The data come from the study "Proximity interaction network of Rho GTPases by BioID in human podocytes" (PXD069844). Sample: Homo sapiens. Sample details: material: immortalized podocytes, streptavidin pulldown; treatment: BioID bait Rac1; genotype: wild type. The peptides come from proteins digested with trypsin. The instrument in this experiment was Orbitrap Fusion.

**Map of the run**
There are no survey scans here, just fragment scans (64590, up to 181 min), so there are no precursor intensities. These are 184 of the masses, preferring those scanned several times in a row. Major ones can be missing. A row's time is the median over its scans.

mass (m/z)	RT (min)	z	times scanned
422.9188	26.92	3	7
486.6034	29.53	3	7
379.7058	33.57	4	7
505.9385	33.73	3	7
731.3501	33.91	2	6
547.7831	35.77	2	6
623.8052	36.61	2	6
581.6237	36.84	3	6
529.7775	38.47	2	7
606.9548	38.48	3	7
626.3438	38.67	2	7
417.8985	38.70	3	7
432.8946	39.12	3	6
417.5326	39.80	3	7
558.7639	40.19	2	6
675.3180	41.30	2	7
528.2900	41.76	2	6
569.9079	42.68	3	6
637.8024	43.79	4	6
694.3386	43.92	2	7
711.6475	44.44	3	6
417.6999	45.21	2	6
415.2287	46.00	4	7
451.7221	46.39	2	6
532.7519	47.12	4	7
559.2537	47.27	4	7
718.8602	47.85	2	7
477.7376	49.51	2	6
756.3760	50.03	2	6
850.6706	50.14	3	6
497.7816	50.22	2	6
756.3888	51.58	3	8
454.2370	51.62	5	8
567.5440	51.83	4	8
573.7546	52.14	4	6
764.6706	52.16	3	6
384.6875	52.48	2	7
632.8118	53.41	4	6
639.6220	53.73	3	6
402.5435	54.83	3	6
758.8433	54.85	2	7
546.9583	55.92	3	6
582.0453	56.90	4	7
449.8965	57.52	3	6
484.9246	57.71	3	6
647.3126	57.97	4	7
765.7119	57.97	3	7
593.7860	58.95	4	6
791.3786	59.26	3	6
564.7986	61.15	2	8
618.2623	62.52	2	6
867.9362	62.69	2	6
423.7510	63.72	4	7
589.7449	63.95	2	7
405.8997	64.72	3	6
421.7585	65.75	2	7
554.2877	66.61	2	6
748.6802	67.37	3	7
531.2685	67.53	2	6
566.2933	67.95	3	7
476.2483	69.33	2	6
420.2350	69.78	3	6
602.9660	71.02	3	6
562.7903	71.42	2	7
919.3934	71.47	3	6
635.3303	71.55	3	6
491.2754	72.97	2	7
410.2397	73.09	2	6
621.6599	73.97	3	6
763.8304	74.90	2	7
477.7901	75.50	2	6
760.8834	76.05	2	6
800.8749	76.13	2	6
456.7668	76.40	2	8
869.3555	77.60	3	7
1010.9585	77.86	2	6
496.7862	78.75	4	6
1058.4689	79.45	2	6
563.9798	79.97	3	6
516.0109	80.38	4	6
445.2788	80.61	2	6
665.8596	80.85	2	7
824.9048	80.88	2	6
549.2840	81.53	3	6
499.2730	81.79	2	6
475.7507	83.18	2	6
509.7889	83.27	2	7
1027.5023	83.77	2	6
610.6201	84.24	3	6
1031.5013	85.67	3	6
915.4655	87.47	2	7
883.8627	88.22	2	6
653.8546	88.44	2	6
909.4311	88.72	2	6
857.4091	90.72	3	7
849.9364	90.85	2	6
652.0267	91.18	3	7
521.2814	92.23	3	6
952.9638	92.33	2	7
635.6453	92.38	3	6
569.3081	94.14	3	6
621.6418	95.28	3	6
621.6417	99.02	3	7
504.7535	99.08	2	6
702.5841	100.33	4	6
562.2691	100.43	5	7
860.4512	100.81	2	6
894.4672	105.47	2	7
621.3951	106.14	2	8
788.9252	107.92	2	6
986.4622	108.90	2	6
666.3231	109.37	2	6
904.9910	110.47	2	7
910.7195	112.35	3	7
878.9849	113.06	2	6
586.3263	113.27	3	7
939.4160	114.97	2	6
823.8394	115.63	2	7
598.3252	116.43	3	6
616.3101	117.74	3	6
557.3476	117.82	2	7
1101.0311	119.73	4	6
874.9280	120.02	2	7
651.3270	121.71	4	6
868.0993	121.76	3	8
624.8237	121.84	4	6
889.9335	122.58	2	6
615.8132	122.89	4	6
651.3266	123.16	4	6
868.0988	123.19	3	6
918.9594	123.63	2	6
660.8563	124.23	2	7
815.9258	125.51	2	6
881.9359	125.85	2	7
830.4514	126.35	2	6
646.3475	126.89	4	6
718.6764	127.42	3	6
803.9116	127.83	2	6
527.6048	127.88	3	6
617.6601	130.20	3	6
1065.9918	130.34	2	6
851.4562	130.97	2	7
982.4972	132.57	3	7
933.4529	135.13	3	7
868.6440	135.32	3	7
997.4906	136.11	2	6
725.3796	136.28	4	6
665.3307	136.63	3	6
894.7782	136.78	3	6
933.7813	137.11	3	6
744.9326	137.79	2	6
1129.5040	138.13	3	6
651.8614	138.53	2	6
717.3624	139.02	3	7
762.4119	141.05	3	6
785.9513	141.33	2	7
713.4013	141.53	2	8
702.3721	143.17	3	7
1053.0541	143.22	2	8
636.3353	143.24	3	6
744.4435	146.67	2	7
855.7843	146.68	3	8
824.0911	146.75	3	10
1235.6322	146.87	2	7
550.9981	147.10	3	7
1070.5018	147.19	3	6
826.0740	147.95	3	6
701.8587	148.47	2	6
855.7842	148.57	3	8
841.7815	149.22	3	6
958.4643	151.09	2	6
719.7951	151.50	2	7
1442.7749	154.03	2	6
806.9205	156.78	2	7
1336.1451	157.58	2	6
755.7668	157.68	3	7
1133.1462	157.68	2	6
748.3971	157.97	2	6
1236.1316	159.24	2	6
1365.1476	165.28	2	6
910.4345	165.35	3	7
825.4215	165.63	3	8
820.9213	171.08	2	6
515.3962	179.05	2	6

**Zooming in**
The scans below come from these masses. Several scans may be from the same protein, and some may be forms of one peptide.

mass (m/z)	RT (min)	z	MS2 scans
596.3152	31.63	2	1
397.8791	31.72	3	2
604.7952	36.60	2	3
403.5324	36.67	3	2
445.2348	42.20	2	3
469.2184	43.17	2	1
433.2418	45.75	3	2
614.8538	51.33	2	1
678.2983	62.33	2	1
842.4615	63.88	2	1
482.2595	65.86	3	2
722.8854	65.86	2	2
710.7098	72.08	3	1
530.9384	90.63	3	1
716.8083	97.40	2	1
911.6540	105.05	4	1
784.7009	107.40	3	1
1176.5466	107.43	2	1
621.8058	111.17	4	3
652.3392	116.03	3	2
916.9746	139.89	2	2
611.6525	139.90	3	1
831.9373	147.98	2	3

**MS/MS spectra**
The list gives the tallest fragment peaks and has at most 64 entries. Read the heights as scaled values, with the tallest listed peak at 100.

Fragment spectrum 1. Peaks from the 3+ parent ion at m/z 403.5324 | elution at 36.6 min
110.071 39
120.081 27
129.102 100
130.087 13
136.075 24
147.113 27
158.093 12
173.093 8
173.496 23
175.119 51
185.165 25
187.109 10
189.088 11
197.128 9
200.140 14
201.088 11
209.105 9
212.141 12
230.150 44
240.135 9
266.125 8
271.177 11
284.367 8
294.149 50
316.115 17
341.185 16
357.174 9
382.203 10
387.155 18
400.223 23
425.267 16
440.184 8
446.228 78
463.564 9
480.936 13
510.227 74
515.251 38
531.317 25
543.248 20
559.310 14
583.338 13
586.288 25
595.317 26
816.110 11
Putative IDs: {"AKAEDALSEM[+15.9949]K": "99%"}
Annotated peaks:
* 147.113 = y1
* 294.149 = y2
* 510.227 = y4
* 200.140 = b2
* 271.177 = b3
* 400.223 = b4
* 515.251 = b5
* 586.288 = b6
* 129.102 = y1-H2O
* 130.087 = y1-NH3
* 230.150 = y2-CH4SO
* 446.228 = y4-CH4SO
* 559.310 = y5-CH4SO
* 341.185 = b7-H2O(2+)
* 382.203 = p-CH4SO(3+)
* 316.115 = internal AED
* 387.155 = internal AEDA

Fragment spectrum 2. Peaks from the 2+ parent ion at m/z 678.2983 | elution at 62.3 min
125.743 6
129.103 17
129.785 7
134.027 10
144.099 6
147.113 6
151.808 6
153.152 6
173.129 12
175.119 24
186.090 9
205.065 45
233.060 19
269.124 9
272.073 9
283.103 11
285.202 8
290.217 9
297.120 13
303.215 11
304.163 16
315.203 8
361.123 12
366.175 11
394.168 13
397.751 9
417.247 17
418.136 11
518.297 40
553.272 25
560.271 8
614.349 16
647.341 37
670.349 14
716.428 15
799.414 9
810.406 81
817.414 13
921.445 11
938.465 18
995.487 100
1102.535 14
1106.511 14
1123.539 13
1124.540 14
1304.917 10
Putative IDs: {"AC[+58.0055]QGQYETIER": "99%"}
Annotated peaks:
* 175.119 = y1
* 304.163 = y2
* 417.247 = y3
* 518.297 = y4
* 647.341 = y5
* 810.406 = y6
* 938.465 = y7
* 995.487 = y8
* 1123.539 = y9
* 233.060 = b2
* 361.123 = b3
* 418.136 = b4
* 921.445 = y7-NH3
* 1106.511 = y9-NH3
* 553.272 = y9-H2O(2+)
* 205.065 = a2
* 186.090 = internal QG
* 1124.540 = y9+i

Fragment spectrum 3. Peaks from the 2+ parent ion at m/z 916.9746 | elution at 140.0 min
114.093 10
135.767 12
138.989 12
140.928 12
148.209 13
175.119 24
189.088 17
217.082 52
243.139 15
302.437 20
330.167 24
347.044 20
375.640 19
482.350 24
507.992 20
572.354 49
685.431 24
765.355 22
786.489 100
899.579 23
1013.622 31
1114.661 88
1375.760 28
Putative IDs: {"SELEC[+58.0055]VTNITLANVIR": "99%"}
Annotated peaks:
* 175.119 = y1
* 572.354 = y5
* 685.431 = y6
* 786.489 = y7
* 899.579 = y8
* 1013.622 = y9
* 1114.661 = y10
* 217.082 = b2
* 330.167 = b3
* 189.088 = a2

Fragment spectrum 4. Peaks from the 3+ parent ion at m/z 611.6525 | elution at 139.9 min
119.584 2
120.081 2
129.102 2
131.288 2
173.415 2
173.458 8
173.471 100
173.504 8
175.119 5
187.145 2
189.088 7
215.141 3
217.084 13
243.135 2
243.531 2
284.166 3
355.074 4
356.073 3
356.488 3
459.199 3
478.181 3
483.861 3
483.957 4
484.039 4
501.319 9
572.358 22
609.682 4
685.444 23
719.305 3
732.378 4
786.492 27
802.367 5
Same neutral mass as scan 3, in a different charge state and at about the same time. Shared peaks include that scan's b2, y1, y5, y6 and y7.
Putative IDs: {"SELEC[+58.0055]VTNITLANVIR": "90%"}
Annotated peaks:
* 175.119 = y1
* 501.319 = y4
* 572.358 = y5
* 685.444 = y6
* 786.492 = y7
* 217.084 = b2
* 719.305 = b6
* 189.088 = a2

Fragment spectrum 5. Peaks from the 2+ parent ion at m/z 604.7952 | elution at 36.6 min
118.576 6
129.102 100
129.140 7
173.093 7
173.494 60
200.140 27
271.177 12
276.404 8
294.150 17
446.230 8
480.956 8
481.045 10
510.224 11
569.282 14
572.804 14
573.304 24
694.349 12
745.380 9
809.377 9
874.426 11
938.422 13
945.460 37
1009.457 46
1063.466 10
Same neutral mass as scan 1, at another charge and at about the same time. Shared peaks include scan 1's b2, b3, y2 and y4.
Putative IDs: {"AKAEDALSEM[+15.9949]K": "99%"}
Annotated peaks:
* 294.150 = y2
* 510.224 = y4
* 694.349 = y6
* 809.377 = y7
* 938.422 = y8
* 1009.457 = y9
* 569.282 = y10(2+)
* 200.140 = b2
* 271.177 = b3
* 129.102 = y1-H2O
* 446.230 = y4-CH4SO
* 745.380 = y7-CH4SO
* 874.426 = y8-CH4SO
* 945.460 = y9-CH4SO
* 572.804 = p-CH4SO(2+)

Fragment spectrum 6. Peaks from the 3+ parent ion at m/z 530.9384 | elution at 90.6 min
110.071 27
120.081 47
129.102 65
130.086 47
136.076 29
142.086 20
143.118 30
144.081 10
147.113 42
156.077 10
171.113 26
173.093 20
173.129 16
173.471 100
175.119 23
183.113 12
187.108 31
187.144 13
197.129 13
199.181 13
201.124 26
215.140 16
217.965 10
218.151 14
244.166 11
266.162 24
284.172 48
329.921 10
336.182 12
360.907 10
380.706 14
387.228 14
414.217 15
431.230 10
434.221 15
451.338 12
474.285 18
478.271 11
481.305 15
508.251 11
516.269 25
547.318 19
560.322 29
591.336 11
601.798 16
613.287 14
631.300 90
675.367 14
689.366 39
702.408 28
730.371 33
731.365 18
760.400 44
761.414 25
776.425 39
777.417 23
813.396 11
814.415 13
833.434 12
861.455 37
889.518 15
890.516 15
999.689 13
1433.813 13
Putative IDs: {"K[+58.0055]SLEDVTAEYIHK": "75%"}
Annotated peaks:
* 147.113 = y1
* 284.172 = y2
* 560.322 = y4
* 689.366 = y5
* 760.400 = y6
* 380.706 = y6(2+)
* 861.455 = y7
* 431.230 = y7(2+)
* 387.228 = b3
* 516.269 = b4
* 631.300 = b5
* 730.371 = b6
* 129.102 = y1-H2O
* 130.086 = y1-NH3
* 266.162 = y2-H2O
* 336.182 = y5-H2O(2+)
* 613.287 = b5-H2O
* 813.396 = b7-H2O
* 414.217 = internal YIH
* 110.071 = imm. H
* 136.076 = imm. Y

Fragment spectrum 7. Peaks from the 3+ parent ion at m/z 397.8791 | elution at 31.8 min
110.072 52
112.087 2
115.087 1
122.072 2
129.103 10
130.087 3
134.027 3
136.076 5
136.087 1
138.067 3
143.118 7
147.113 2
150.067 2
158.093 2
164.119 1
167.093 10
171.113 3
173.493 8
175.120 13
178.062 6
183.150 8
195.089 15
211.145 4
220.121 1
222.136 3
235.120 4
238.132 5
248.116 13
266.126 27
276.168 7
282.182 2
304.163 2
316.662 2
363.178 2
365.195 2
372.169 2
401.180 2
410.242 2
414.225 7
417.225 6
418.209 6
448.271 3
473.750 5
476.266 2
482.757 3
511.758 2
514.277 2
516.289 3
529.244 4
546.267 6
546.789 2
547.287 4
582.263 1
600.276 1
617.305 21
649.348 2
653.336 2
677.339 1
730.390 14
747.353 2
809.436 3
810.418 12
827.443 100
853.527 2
Putative IDs: {"VAGHPLAQNER": "99%"}
Annotated peaks:
* 175.120 = y1
* 304.163 = y2
* 418.209 = y3
* 546.267 = y4
* 617.305 = y5
* 730.390 = y6
* 827.443 = y7
* 414.225 = y7(2+)
* 482.757 = y8(2+)
* 546.789 = y10(2+)
* 171.113 = b2
* 365.195 = b4
* 158.093 = y1-NH3
* 401.180 = y3-NH3
* 529.244 = y4-NH3
* 600.276 = y5-NH3
* 809.436 = y7-H2O
* 810.418 = y7-NH3
* 473.750 = y8-H2O(2+)
* 143.118 = a2
* 167.093 = internal GH-CO
* 183.150 = internal PL-CO
* 195.089 = internal GH
* 211.145 = internal PL
* 235.120 = internal HP
* 266.126 = internal AGH
* 282.182 = internal PLA
* 363.178 = internal AGHP
* 410.242 = internal PLAQ
* 110.072 = imm. H
* 112.087 = imm. R-NH3

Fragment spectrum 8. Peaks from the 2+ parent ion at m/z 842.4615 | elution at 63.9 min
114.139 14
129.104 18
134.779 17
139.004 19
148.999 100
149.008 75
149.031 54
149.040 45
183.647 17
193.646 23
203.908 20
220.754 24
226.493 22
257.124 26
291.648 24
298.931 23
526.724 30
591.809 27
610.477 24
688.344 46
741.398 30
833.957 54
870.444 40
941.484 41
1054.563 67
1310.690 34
Putative IDs: {"RQSQQLEALQQQVK": "90%"}
Annotated peaks:
* 741.398 = b6
* 870.444 = b7
* 941.484 = b8
* 1054.563 = b9
* 591.809 = b10(2+)
* 1310.690 = b11
* 129.104 = y1-H2O
* 833.957 = p-NH3(2+)

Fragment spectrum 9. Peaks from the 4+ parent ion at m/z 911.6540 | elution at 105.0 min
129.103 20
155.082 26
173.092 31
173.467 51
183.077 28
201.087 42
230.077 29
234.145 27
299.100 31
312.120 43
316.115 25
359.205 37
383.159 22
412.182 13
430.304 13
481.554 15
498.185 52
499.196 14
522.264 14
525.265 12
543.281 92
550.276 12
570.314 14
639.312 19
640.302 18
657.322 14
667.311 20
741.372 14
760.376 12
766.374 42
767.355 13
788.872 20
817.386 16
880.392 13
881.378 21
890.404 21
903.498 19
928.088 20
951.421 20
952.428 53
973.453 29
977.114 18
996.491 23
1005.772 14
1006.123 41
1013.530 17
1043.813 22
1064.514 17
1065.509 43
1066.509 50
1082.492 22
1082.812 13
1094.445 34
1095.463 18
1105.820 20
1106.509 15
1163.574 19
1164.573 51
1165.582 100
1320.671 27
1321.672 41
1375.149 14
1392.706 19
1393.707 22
Putative IDs: {"EAEADLSFDSYHSTQTDLGPSLGKPGETS[+79.9663]PPDSK": "50%", "EAEADLSFDSYHSTQTDLGPSLGKPGET[+79.9663]SPPDSK": "5%"}
The site of the modification is ambiguous.
Annotated peaks (top candidate):
* 234.145 = y2
* 543.281 = y5
* 499.196 = y9(2+)
* 1094.445 = y10
* 788.872 = y15(2+)
* 817.386 = y16(2+)
* 1005.772 = y28(3+)
* 201.087 = b2
* 129.103 = y1-H2O
* 525.265 = y5-H2O
* 973.453 = y19-NH3(2+)
* 183.077 = b2-H2O
* 312.120 = b3-H2O
* 383.159 = b4-H2O
* 498.185 = b5-H2O
* 173.092 = a2
* 316.115 = internal EAD

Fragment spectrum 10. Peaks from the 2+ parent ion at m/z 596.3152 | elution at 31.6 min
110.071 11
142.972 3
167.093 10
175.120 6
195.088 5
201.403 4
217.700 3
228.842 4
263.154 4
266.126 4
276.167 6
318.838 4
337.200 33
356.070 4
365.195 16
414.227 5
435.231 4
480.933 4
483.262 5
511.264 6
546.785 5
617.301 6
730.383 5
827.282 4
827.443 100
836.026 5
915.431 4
Same neutral mass as scan 7, in a different charge state and at about the same time. Recurring here: that scan's b4, y1, y5, y6, y7, y7(2+) and y10(2+).
Putative IDs: {"VAGHPLAQNER": "99%"}
Annotated peaks:
* 175.120 = y1
* 617.301 = y5
* 730.383 = y6
* 827.443 = y7
* 414.227 = y7(2+)
* 511.264 = y9(2+)
* 546.785 = y10(2+)
* 365.195 = b4
* 337.200 = a4
* 167.093 = internal GH-CO
* 195.088 = internal GH
* 266.126 = internal AGH
* 110.071 = imm. H

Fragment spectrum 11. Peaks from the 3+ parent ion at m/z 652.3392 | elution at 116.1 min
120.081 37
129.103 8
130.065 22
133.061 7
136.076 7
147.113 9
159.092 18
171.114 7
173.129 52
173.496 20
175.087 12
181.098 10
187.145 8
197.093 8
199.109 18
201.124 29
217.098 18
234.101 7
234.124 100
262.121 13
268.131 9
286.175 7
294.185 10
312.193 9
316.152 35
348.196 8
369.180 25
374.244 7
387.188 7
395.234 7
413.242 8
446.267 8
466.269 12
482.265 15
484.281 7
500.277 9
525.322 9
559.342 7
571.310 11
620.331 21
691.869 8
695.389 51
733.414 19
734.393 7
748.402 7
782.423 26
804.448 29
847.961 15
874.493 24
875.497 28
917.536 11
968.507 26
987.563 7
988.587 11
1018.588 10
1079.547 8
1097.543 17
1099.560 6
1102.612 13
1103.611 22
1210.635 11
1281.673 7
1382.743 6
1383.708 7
Putative IDs: {"NFPTITALEWSPSHNLK": "99%"}
Annotated peaks:
* 147.113 = y1
* 374.244 = y3
* 695.389 = y6
* 348.196 = y6(2+)
* 782.423 = y7
* 968.507 = y8
* 1097.543 = y9
* 1210.635 = y10
* 1281.673 = y11
* 1382.743 = y12
* 691.869 = y12(2+)
* 748.402 = y13(2+)
* 262.121 = b2
* 129.103 = y1-H2O
* 1079.547 = y9-H2O
* 234.124 = a2
* 294.185 = internal PTI-H2O
* 312.193 = internal PTI
* 413.242 = internal PTIT
* 484.281 = internal PTITA
* 120.081 = imm. F
* 159.092 = imm. W

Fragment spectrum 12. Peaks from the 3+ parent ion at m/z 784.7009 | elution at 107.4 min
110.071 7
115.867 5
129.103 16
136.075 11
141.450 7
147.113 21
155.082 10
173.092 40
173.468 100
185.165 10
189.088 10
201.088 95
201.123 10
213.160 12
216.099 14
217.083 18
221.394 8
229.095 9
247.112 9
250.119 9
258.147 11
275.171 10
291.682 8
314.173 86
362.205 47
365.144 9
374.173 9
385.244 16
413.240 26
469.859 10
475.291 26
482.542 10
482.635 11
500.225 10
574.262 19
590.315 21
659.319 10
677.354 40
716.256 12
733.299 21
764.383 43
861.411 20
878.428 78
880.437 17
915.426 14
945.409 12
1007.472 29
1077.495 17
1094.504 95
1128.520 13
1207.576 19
Putative IDs: {"AELVC[+58.0055]LNNTEISENSSDLSQK": "99%"}
Annotated peaks:
* 147.113 = y1
* 275.171 = y2
* 362.205 = y3
* 475.291 = y4
* 590.315 = y5
* 677.354 = y6
* 764.383 = y7
* 878.428 = y8
* 1007.472 = y9
* 1094.504 = y10
* 1207.576 = y11
* 201.088 = b2
* 314.173 = b3
* 413.240 = b4
* 574.262 = b5
* 915.426 = b8
* 129.103 = y1-H2O
* 258.147 = y2-NH3
* 861.411 = y8-NH3
* 173.092 = a2
* 385.244 = a4
* 185.165 = internal LV-CO
* 189.088 = internal SE-CO
* 201.123 = internal IS
* 213.160 = internal LV
* 216.099 = internal NT
* 217.083 = internal SE
* 229.095 = internal NN

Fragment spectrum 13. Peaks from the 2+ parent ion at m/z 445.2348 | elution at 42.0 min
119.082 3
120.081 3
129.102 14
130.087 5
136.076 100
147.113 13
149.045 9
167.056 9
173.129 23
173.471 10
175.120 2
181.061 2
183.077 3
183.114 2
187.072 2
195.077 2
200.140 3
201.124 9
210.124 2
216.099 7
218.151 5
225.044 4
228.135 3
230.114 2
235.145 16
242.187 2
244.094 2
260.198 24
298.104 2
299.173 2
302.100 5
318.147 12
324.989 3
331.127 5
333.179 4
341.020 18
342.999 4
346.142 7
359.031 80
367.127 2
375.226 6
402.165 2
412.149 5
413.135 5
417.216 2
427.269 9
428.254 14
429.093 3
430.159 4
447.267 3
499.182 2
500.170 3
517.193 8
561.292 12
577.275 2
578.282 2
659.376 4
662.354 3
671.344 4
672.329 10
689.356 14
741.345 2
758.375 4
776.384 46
Putative IDs: {"ISQDADLK": "99%"}
Annotated peaks:
* 147.113 = y1
* 260.198 = y2
* 375.226 = y3
* 561.292 = y5
* 689.356 = y6
* 776.384 = y7
* 201.124 = b2
* 129.102 = y1-H2O
* 130.087 = y1-NH3
* 242.187 = y2-H2O
* 428.254 = y4-H2O
* 671.344 = y6-H2O
* 672.329 = y6-NH3
* 758.375 = y7-H2O
* 183.114 = b2-H2O
* 173.129 = a2
* 302.100 = internal DAD
* 331.127 = internal SQD
* 402.165 = internal SQDA
* 430.159 = internal QDAD

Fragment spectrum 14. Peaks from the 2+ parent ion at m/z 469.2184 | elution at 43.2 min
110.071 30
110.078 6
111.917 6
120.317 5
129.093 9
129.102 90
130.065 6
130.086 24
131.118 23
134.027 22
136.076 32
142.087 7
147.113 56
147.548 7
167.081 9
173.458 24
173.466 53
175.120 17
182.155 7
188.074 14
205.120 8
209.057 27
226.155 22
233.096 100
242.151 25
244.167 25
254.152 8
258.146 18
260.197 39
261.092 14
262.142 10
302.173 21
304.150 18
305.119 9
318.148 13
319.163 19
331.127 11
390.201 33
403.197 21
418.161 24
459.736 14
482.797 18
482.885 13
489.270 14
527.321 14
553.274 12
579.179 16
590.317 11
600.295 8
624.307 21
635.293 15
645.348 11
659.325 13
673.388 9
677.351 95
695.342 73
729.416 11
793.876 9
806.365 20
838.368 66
Putative IDs: {"VC[+58.0055]STNDLK": "99%"}
Annotated peaks:
* 147.113 = y1
* 260.197 = y2
* 489.270 = y4
* 590.317 = y5
* 677.351 = y6
* 838.368 = y7
* 261.092 = b2
* 129.102 = y1-H2O
* 130.086 = y1-NH3
* 233.096 = a2
* 331.127 = internal TND
* 418.161 = internal STND
Likely interfering peptide: LQAAYAGDK (2+, m/z 468.74): b2 242.151, y2 262.142, y3 319.163, y4 390.201, y6 624.307, y7 695.342

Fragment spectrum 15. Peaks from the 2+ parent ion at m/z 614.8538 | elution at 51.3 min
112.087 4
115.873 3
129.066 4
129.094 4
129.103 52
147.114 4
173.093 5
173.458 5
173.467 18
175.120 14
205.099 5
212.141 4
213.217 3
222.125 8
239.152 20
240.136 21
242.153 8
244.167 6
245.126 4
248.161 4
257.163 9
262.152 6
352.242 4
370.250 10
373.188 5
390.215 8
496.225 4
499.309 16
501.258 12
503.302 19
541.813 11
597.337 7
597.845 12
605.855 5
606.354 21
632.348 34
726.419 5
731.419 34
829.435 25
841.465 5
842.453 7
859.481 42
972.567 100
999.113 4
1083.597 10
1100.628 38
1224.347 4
Putative IDs: {"KQLQVELQSR": "99%"}
Annotated peaks:
* 175.120 = y1
* 262.152 = y2
* 390.215 = y3
* 503.302 = y4
* 632.348 = y5
* 731.419 = y6
* 859.481 = y7
* 972.567 = y8
* 1100.628 = y9
* 257.163 = b2
* 370.250 = b3
* 726.419 = b6
* 245.126 = y2-NH3
* 373.188 = y3-NH3
* 841.465 = y7-H2O
* 842.453 = y7-NH3
* 1083.597 = y9-NH3
* 541.813 = y9-H2O(2+)
* 239.152 = b2-H2O
* 240.136 = b2-NH3
* 352.242 = b3-H2O
* 605.855 = p-H2O(2+)
* 606.354 = p-NH3(2+)
* 112.087 = imm. R-NH3

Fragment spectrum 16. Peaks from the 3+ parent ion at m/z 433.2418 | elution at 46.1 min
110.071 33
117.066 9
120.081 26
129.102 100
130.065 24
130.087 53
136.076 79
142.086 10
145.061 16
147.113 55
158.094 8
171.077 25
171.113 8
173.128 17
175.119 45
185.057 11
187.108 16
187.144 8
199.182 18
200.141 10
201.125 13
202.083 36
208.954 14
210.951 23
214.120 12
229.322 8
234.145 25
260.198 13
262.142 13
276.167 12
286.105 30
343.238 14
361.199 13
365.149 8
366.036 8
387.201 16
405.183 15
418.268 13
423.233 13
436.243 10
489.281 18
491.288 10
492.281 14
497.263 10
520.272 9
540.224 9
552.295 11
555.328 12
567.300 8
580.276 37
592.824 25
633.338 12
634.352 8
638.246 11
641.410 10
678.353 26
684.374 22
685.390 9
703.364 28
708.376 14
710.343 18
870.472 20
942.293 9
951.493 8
Putative IDs: {"ISNLK[+58.0055]EHLASK": "75%"}
Annotated peaks:
* 147.113 = y1
* 234.145 = y2
* 418.268 = y4
* 555.328 = y5
* 684.374 = y6
* 870.472 = y7
* 492.281 = y8(2+)
* 592.824 = y10(2+)
* 201.125 = b2
* 129.102 = y1-H2O
* 130.087 = y1-NH3
* 567.300 = b10-H2O(2+)
* 173.128 = a2
* 110.071 = imm. H

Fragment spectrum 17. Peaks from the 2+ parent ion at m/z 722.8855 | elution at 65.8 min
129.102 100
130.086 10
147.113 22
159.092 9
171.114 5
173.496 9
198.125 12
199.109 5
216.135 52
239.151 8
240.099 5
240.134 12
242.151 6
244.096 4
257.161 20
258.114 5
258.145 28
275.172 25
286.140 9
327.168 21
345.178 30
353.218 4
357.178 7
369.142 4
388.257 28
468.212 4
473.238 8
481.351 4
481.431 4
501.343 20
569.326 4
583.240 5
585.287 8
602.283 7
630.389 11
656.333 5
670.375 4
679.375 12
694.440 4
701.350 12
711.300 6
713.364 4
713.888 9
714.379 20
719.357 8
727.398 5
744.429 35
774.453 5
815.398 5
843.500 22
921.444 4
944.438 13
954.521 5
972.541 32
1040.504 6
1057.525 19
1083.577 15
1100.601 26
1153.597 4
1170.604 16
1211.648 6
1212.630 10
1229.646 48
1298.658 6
Putative IDs: {"SKEQEVNELLQK": "99%"}
Annotated peaks:
* 147.113 = y1
* 275.172 = y2
* 388.257 = y3
* 501.343 = y4
* 630.389 = y5
* 744.429 = y6
* 843.500 = y7
* 972.541 = y8
* 1100.601 = y9
* 1229.646 = y10
* 679.375 = y11(2+)
* 216.135 = b2
* 345.178 = b3
* 473.238 = b4
* 602.283 = b5
* 701.350 = b6
* 815.398 = b7
* 944.438 = b8
* 1057.525 = b9
* 1170.604 = b10
* 1298.658 = b11
* 129.102 = y1-H2O
* 130.086 = y1-NH3
* 257.161 = y2-H2O
* 258.145 = y2-NH3
* 727.398 = y6-NH3
* 954.521 = y8-H2O
* 1083.577 = y9-NH3
* 1211.648 = y10-H2O
* 1212.630 = y10-NH3
* 670.375 = y11-H2O(2+)
* 198.125 = b2-H2O
* 199.109 = b2-NH3
* 327.168 = b3-H2O
* 1040.504 = b9-NH3
* 713.888 = p-H2O(2+)
* 714.379 = p-NH3(2+)
* 242.151 = internal LQ
* 244.096 = internal NE
* 357.178 = internal QEV

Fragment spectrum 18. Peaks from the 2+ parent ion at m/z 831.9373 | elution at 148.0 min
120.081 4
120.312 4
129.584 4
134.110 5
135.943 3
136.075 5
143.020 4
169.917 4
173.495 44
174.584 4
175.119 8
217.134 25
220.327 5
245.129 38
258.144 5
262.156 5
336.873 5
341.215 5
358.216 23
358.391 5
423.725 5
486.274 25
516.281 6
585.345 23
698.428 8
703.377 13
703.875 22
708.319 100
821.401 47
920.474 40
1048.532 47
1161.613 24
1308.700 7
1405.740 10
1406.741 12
Putative IDs: {"TGVPFLQVIPC[+58.0055]FQR": "99%"}
Annotated peaks:
* 175.119 = y1
* 708.319 = y5
* 821.401 = y6
* 920.474 = y7
* 1048.532 = y8
* 1161.613 = y9
* 1308.700 = y10
* 1405.740 = y11
* 703.377 = y11(2+)
* 258.144 = b3
* 217.134 = internal PF-CO
* 245.129 = internal PF
* 358.216 = internal PFL
* 486.274 = internal PFLQ
* 585.345 = internal PFLQV
* 698.428 = internal PFLQVI
* 120.081 = imm. F
* 1406.741 = y11+i

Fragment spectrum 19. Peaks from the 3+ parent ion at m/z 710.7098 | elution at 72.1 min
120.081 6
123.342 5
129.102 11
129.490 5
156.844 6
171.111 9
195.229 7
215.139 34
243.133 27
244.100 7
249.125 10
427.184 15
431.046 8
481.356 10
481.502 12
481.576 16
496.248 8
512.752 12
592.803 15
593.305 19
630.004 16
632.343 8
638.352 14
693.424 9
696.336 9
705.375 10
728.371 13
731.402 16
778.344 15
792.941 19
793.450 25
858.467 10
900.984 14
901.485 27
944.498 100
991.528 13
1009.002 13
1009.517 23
Putative IDs: {"LESSEAERKQLQVELQSR": "90%"}
Annotated peaks:
* 632.343 = y5
* 731.402 = y6
* 792.941 = y13(2+)
* 900.984 = y15(2+)
* 944.498 = y16(2+)
* 630.004 = y16(3+)
* 1009.002 = y17(2+)
* 243.133 = b2
* 215.139 = a2
* 793.450 = y13(2+)+i
* 901.485 = y15(2+)+i

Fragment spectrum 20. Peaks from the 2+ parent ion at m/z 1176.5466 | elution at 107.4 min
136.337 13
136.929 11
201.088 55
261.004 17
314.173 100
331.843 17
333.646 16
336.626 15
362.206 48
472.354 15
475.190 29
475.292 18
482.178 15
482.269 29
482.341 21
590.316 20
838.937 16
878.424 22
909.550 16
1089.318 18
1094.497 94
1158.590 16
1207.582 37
The same neutral mass as scan 12, at another charge and at about the same time. Shared peaks include that scan's b2, b3, y3, y4, y5, y8, y10 and y11.
Putative IDs: {"AELVC[+58.0055]LNNTEISENSSDLSQK": "90%"}
Annotated peaks:
* 362.206 = y3
* 475.292 = y4
* 590.316 = y5
* 878.424 = y8
* 1094.497 = y10
* 1207.582 = y11
* 201.088 = b2
* 314.173 = b3

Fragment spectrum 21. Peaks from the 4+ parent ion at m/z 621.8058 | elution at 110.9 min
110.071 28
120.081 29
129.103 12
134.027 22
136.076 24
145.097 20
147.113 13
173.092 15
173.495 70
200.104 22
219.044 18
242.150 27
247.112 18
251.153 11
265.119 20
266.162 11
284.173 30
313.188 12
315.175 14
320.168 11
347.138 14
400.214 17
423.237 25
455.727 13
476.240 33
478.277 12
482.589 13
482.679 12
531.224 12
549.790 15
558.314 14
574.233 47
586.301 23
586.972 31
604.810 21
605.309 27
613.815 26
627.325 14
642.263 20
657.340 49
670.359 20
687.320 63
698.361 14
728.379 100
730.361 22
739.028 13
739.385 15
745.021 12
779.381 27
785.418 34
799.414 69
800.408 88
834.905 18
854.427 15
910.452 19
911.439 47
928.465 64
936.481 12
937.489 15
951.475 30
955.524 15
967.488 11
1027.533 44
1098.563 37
Putative IDs: {"TALHYAAAQGC[+58.0055]LQAVQILC[+58.0055]EHK": "99%"}
Annotated peaks:
* 147.113 = y1
* 284.173 = y2
* 574.233 = y4
* 687.320 = y5
* 800.408 = y6
* 928.465 = y7
* 1027.533 = y8
* 1098.563 = y9
* 549.790 = y9(2+)
* 613.815 = y10(2+)
* 670.359 = y11(2+)
* 779.381 = y13(2+)
* 173.092 = b2
* 423.237 = b4
* 586.301 = b5
* 657.340 = b6
* 728.379 = b7
* 799.414 = b8
* 400.214 = b8(2+)
* 129.103 = y1-H2O
* 266.162 = y2-H2O
* 911.439 = y7-NH3
* 604.810 = y10-H2O(2+)
* 605.309 = y10-NH3(2+)
* 834.905 = y14-NH3(2+)
* 320.168 = b6-H2O(2+)
* 910.452 = b9-NH3
* 455.727 = b9-NH3(2+)
* 145.097 = a2
* 200.104 = internal AQ
* 219.044 = internal GC[+58.0055]
* 242.150 = internal LQ
* 251.153 = internal LH
* 313.188 = internal LQA
* 110.071 = imm. H
* 136.076 = imm. Y

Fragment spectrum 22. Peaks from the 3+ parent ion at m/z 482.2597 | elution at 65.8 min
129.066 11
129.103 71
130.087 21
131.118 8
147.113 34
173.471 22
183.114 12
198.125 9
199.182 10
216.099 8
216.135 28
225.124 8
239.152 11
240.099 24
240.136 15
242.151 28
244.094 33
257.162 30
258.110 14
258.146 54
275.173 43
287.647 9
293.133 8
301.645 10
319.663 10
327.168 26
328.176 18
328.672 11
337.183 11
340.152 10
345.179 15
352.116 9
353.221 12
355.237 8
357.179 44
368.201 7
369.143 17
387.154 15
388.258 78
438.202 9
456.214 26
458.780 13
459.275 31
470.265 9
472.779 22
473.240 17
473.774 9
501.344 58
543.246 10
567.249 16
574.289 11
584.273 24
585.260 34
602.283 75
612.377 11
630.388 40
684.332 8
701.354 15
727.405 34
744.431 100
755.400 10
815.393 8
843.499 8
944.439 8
Same neutral mass as scan 17, in a different charge state and at about the same time. Shared peaks include that scan's b8, y1, y2, y3, y4, y5, y6 and y7.
Putative IDs: {"SKEQEVNELLQK": "99%"}
Annotated peaks:
* 147.113 = y1
* 275.173 = y2
* 388.258 = y3
* 501.344 = y4
* 630.388 = y5
* 744.431 = y6
* 843.499 = y7
* 216.135 = b2
* 345.179 = b3
* 473.240 = b4
* 602.283 = b5
* 301.645 = b5(2+)
* 701.354 = b6
* 815.393 = b7
* 944.439 = b8
* 129.103 = y1-H2O
* 130.087 = y1-NH3
* 257.162 = y2-H2O
* 258.146 = y2-NH3
* 612.377 = y5-H2O
* 727.405 = y6-NH3
* 198.125 = b2-H2O
* 327.168 = b3-H2O
* 456.214 = b4-NH3
* 584.273 = b5-H2O
* 585.260 = b5-NH3
* 293.133 = b5-NH3(2+)
* 684.332 = b6-NH3
* 574.289 = a5
* 216.099 = internal NE-CO
* 240.099 = internal EQ-H2O
* 242.151 = internal LQ
* 244.094 = internal NE
* 258.110 = internal EQ
* 355.237 = internal LLQ
* 357.179 = internal QEV
* 369.143 = internal EQE-H2O
* 387.154 = internal EQE
* 470.265 = internal NELL

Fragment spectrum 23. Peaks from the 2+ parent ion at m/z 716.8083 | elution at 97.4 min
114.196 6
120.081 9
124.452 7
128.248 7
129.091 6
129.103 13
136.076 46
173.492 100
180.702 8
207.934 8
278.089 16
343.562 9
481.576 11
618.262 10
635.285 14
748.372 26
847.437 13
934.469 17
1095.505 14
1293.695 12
Putative IDs: {"SSYC[+58.0055]SVIENMNK": "90%"}
Annotated peaks:
* 635.285 = y5
* 748.372 = y6
* 847.437 = y7
* 934.469 = y8
* 129.103 = y1-H2O
* 618.262 = y5-NH3
* 136.076 = imm. Y

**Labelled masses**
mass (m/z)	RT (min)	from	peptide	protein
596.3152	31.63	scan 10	VAGHPLAQNER	SNX3
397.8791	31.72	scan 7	VAGHPLAQNER	SNX3
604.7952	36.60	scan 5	AKAEDALSEM[+15.9949]K	RAI14
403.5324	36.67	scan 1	AKAEDALSEM[+15.9949]K	RAI14
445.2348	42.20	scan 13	ISQDADLK	RAI14
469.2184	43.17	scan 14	VC[+58.0055]STNDLK	PARP1
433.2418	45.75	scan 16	ISNLK[+58.0055]EHLASK (uncertain)	RAI14, if the peptide is right
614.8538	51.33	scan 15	KQLQVELQSR	RAI14
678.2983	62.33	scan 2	AC[+58.0055]QGQYETIER	TBC1D10A
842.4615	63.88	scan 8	RQSQQLEALQQQVK	RAI14
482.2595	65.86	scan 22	SKEQEVNELLQK	RAI14
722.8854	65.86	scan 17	SKEQEVNELLQK	RAI14
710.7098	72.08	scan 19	LESSEAERKQLQVELQSR	RAI14
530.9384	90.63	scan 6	K[+58.0055]SLEDVTAEYIHK (uncertain)	RAI14, if the peptide is right
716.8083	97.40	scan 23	SSYC[+58.0055]SVIENMNK	RAI14
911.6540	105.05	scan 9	EAEADLSFDSYHSTQTDLGPSLGKPGETS[+79.9663]PPDSK (uncertain)	RAI14, if the peptide is right
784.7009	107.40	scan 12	AELVC[+58.0055]LNNTEISENSSDLSQK	RAI14
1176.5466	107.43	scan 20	AELVC[+58.0055]LNNTEISENSSDLSQK	RAI14
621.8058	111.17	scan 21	TALHYAAAQGC[+58.0055]LQAVQILC[+58.0055]EHK	RAI14
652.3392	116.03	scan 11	NFPTITALEWSPSHNLK	WDR11
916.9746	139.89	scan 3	SELEC[+58.0055]VTNITLANVIR	WASF2
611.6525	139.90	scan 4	SELEC[+58.0055]VTNITLANVIR	WASF2
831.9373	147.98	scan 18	TGVPFLQVIPC[+58.0055]FQR	WDR11

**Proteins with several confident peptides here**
- Scans 1, 5, 8, 12, 13, 15, 17, 19, 20, 21, 22 and 23: 9 peptides of Ankycorbin (RAI14, Q9P0K7). These scans cover residues 121-142, 241-248, 445-462, 464-484, 581-592, 693-703, 844-855 and 913-926 of its 980 residues. Scans 6, 9 and 16 may belong here too.
- Scans 11 and 18: 2 peptides of WD repeat-containing protein 11 (WDR11, Q9BZH6). These scans cover residues 287-300 and 609-625 of its 1224 residues.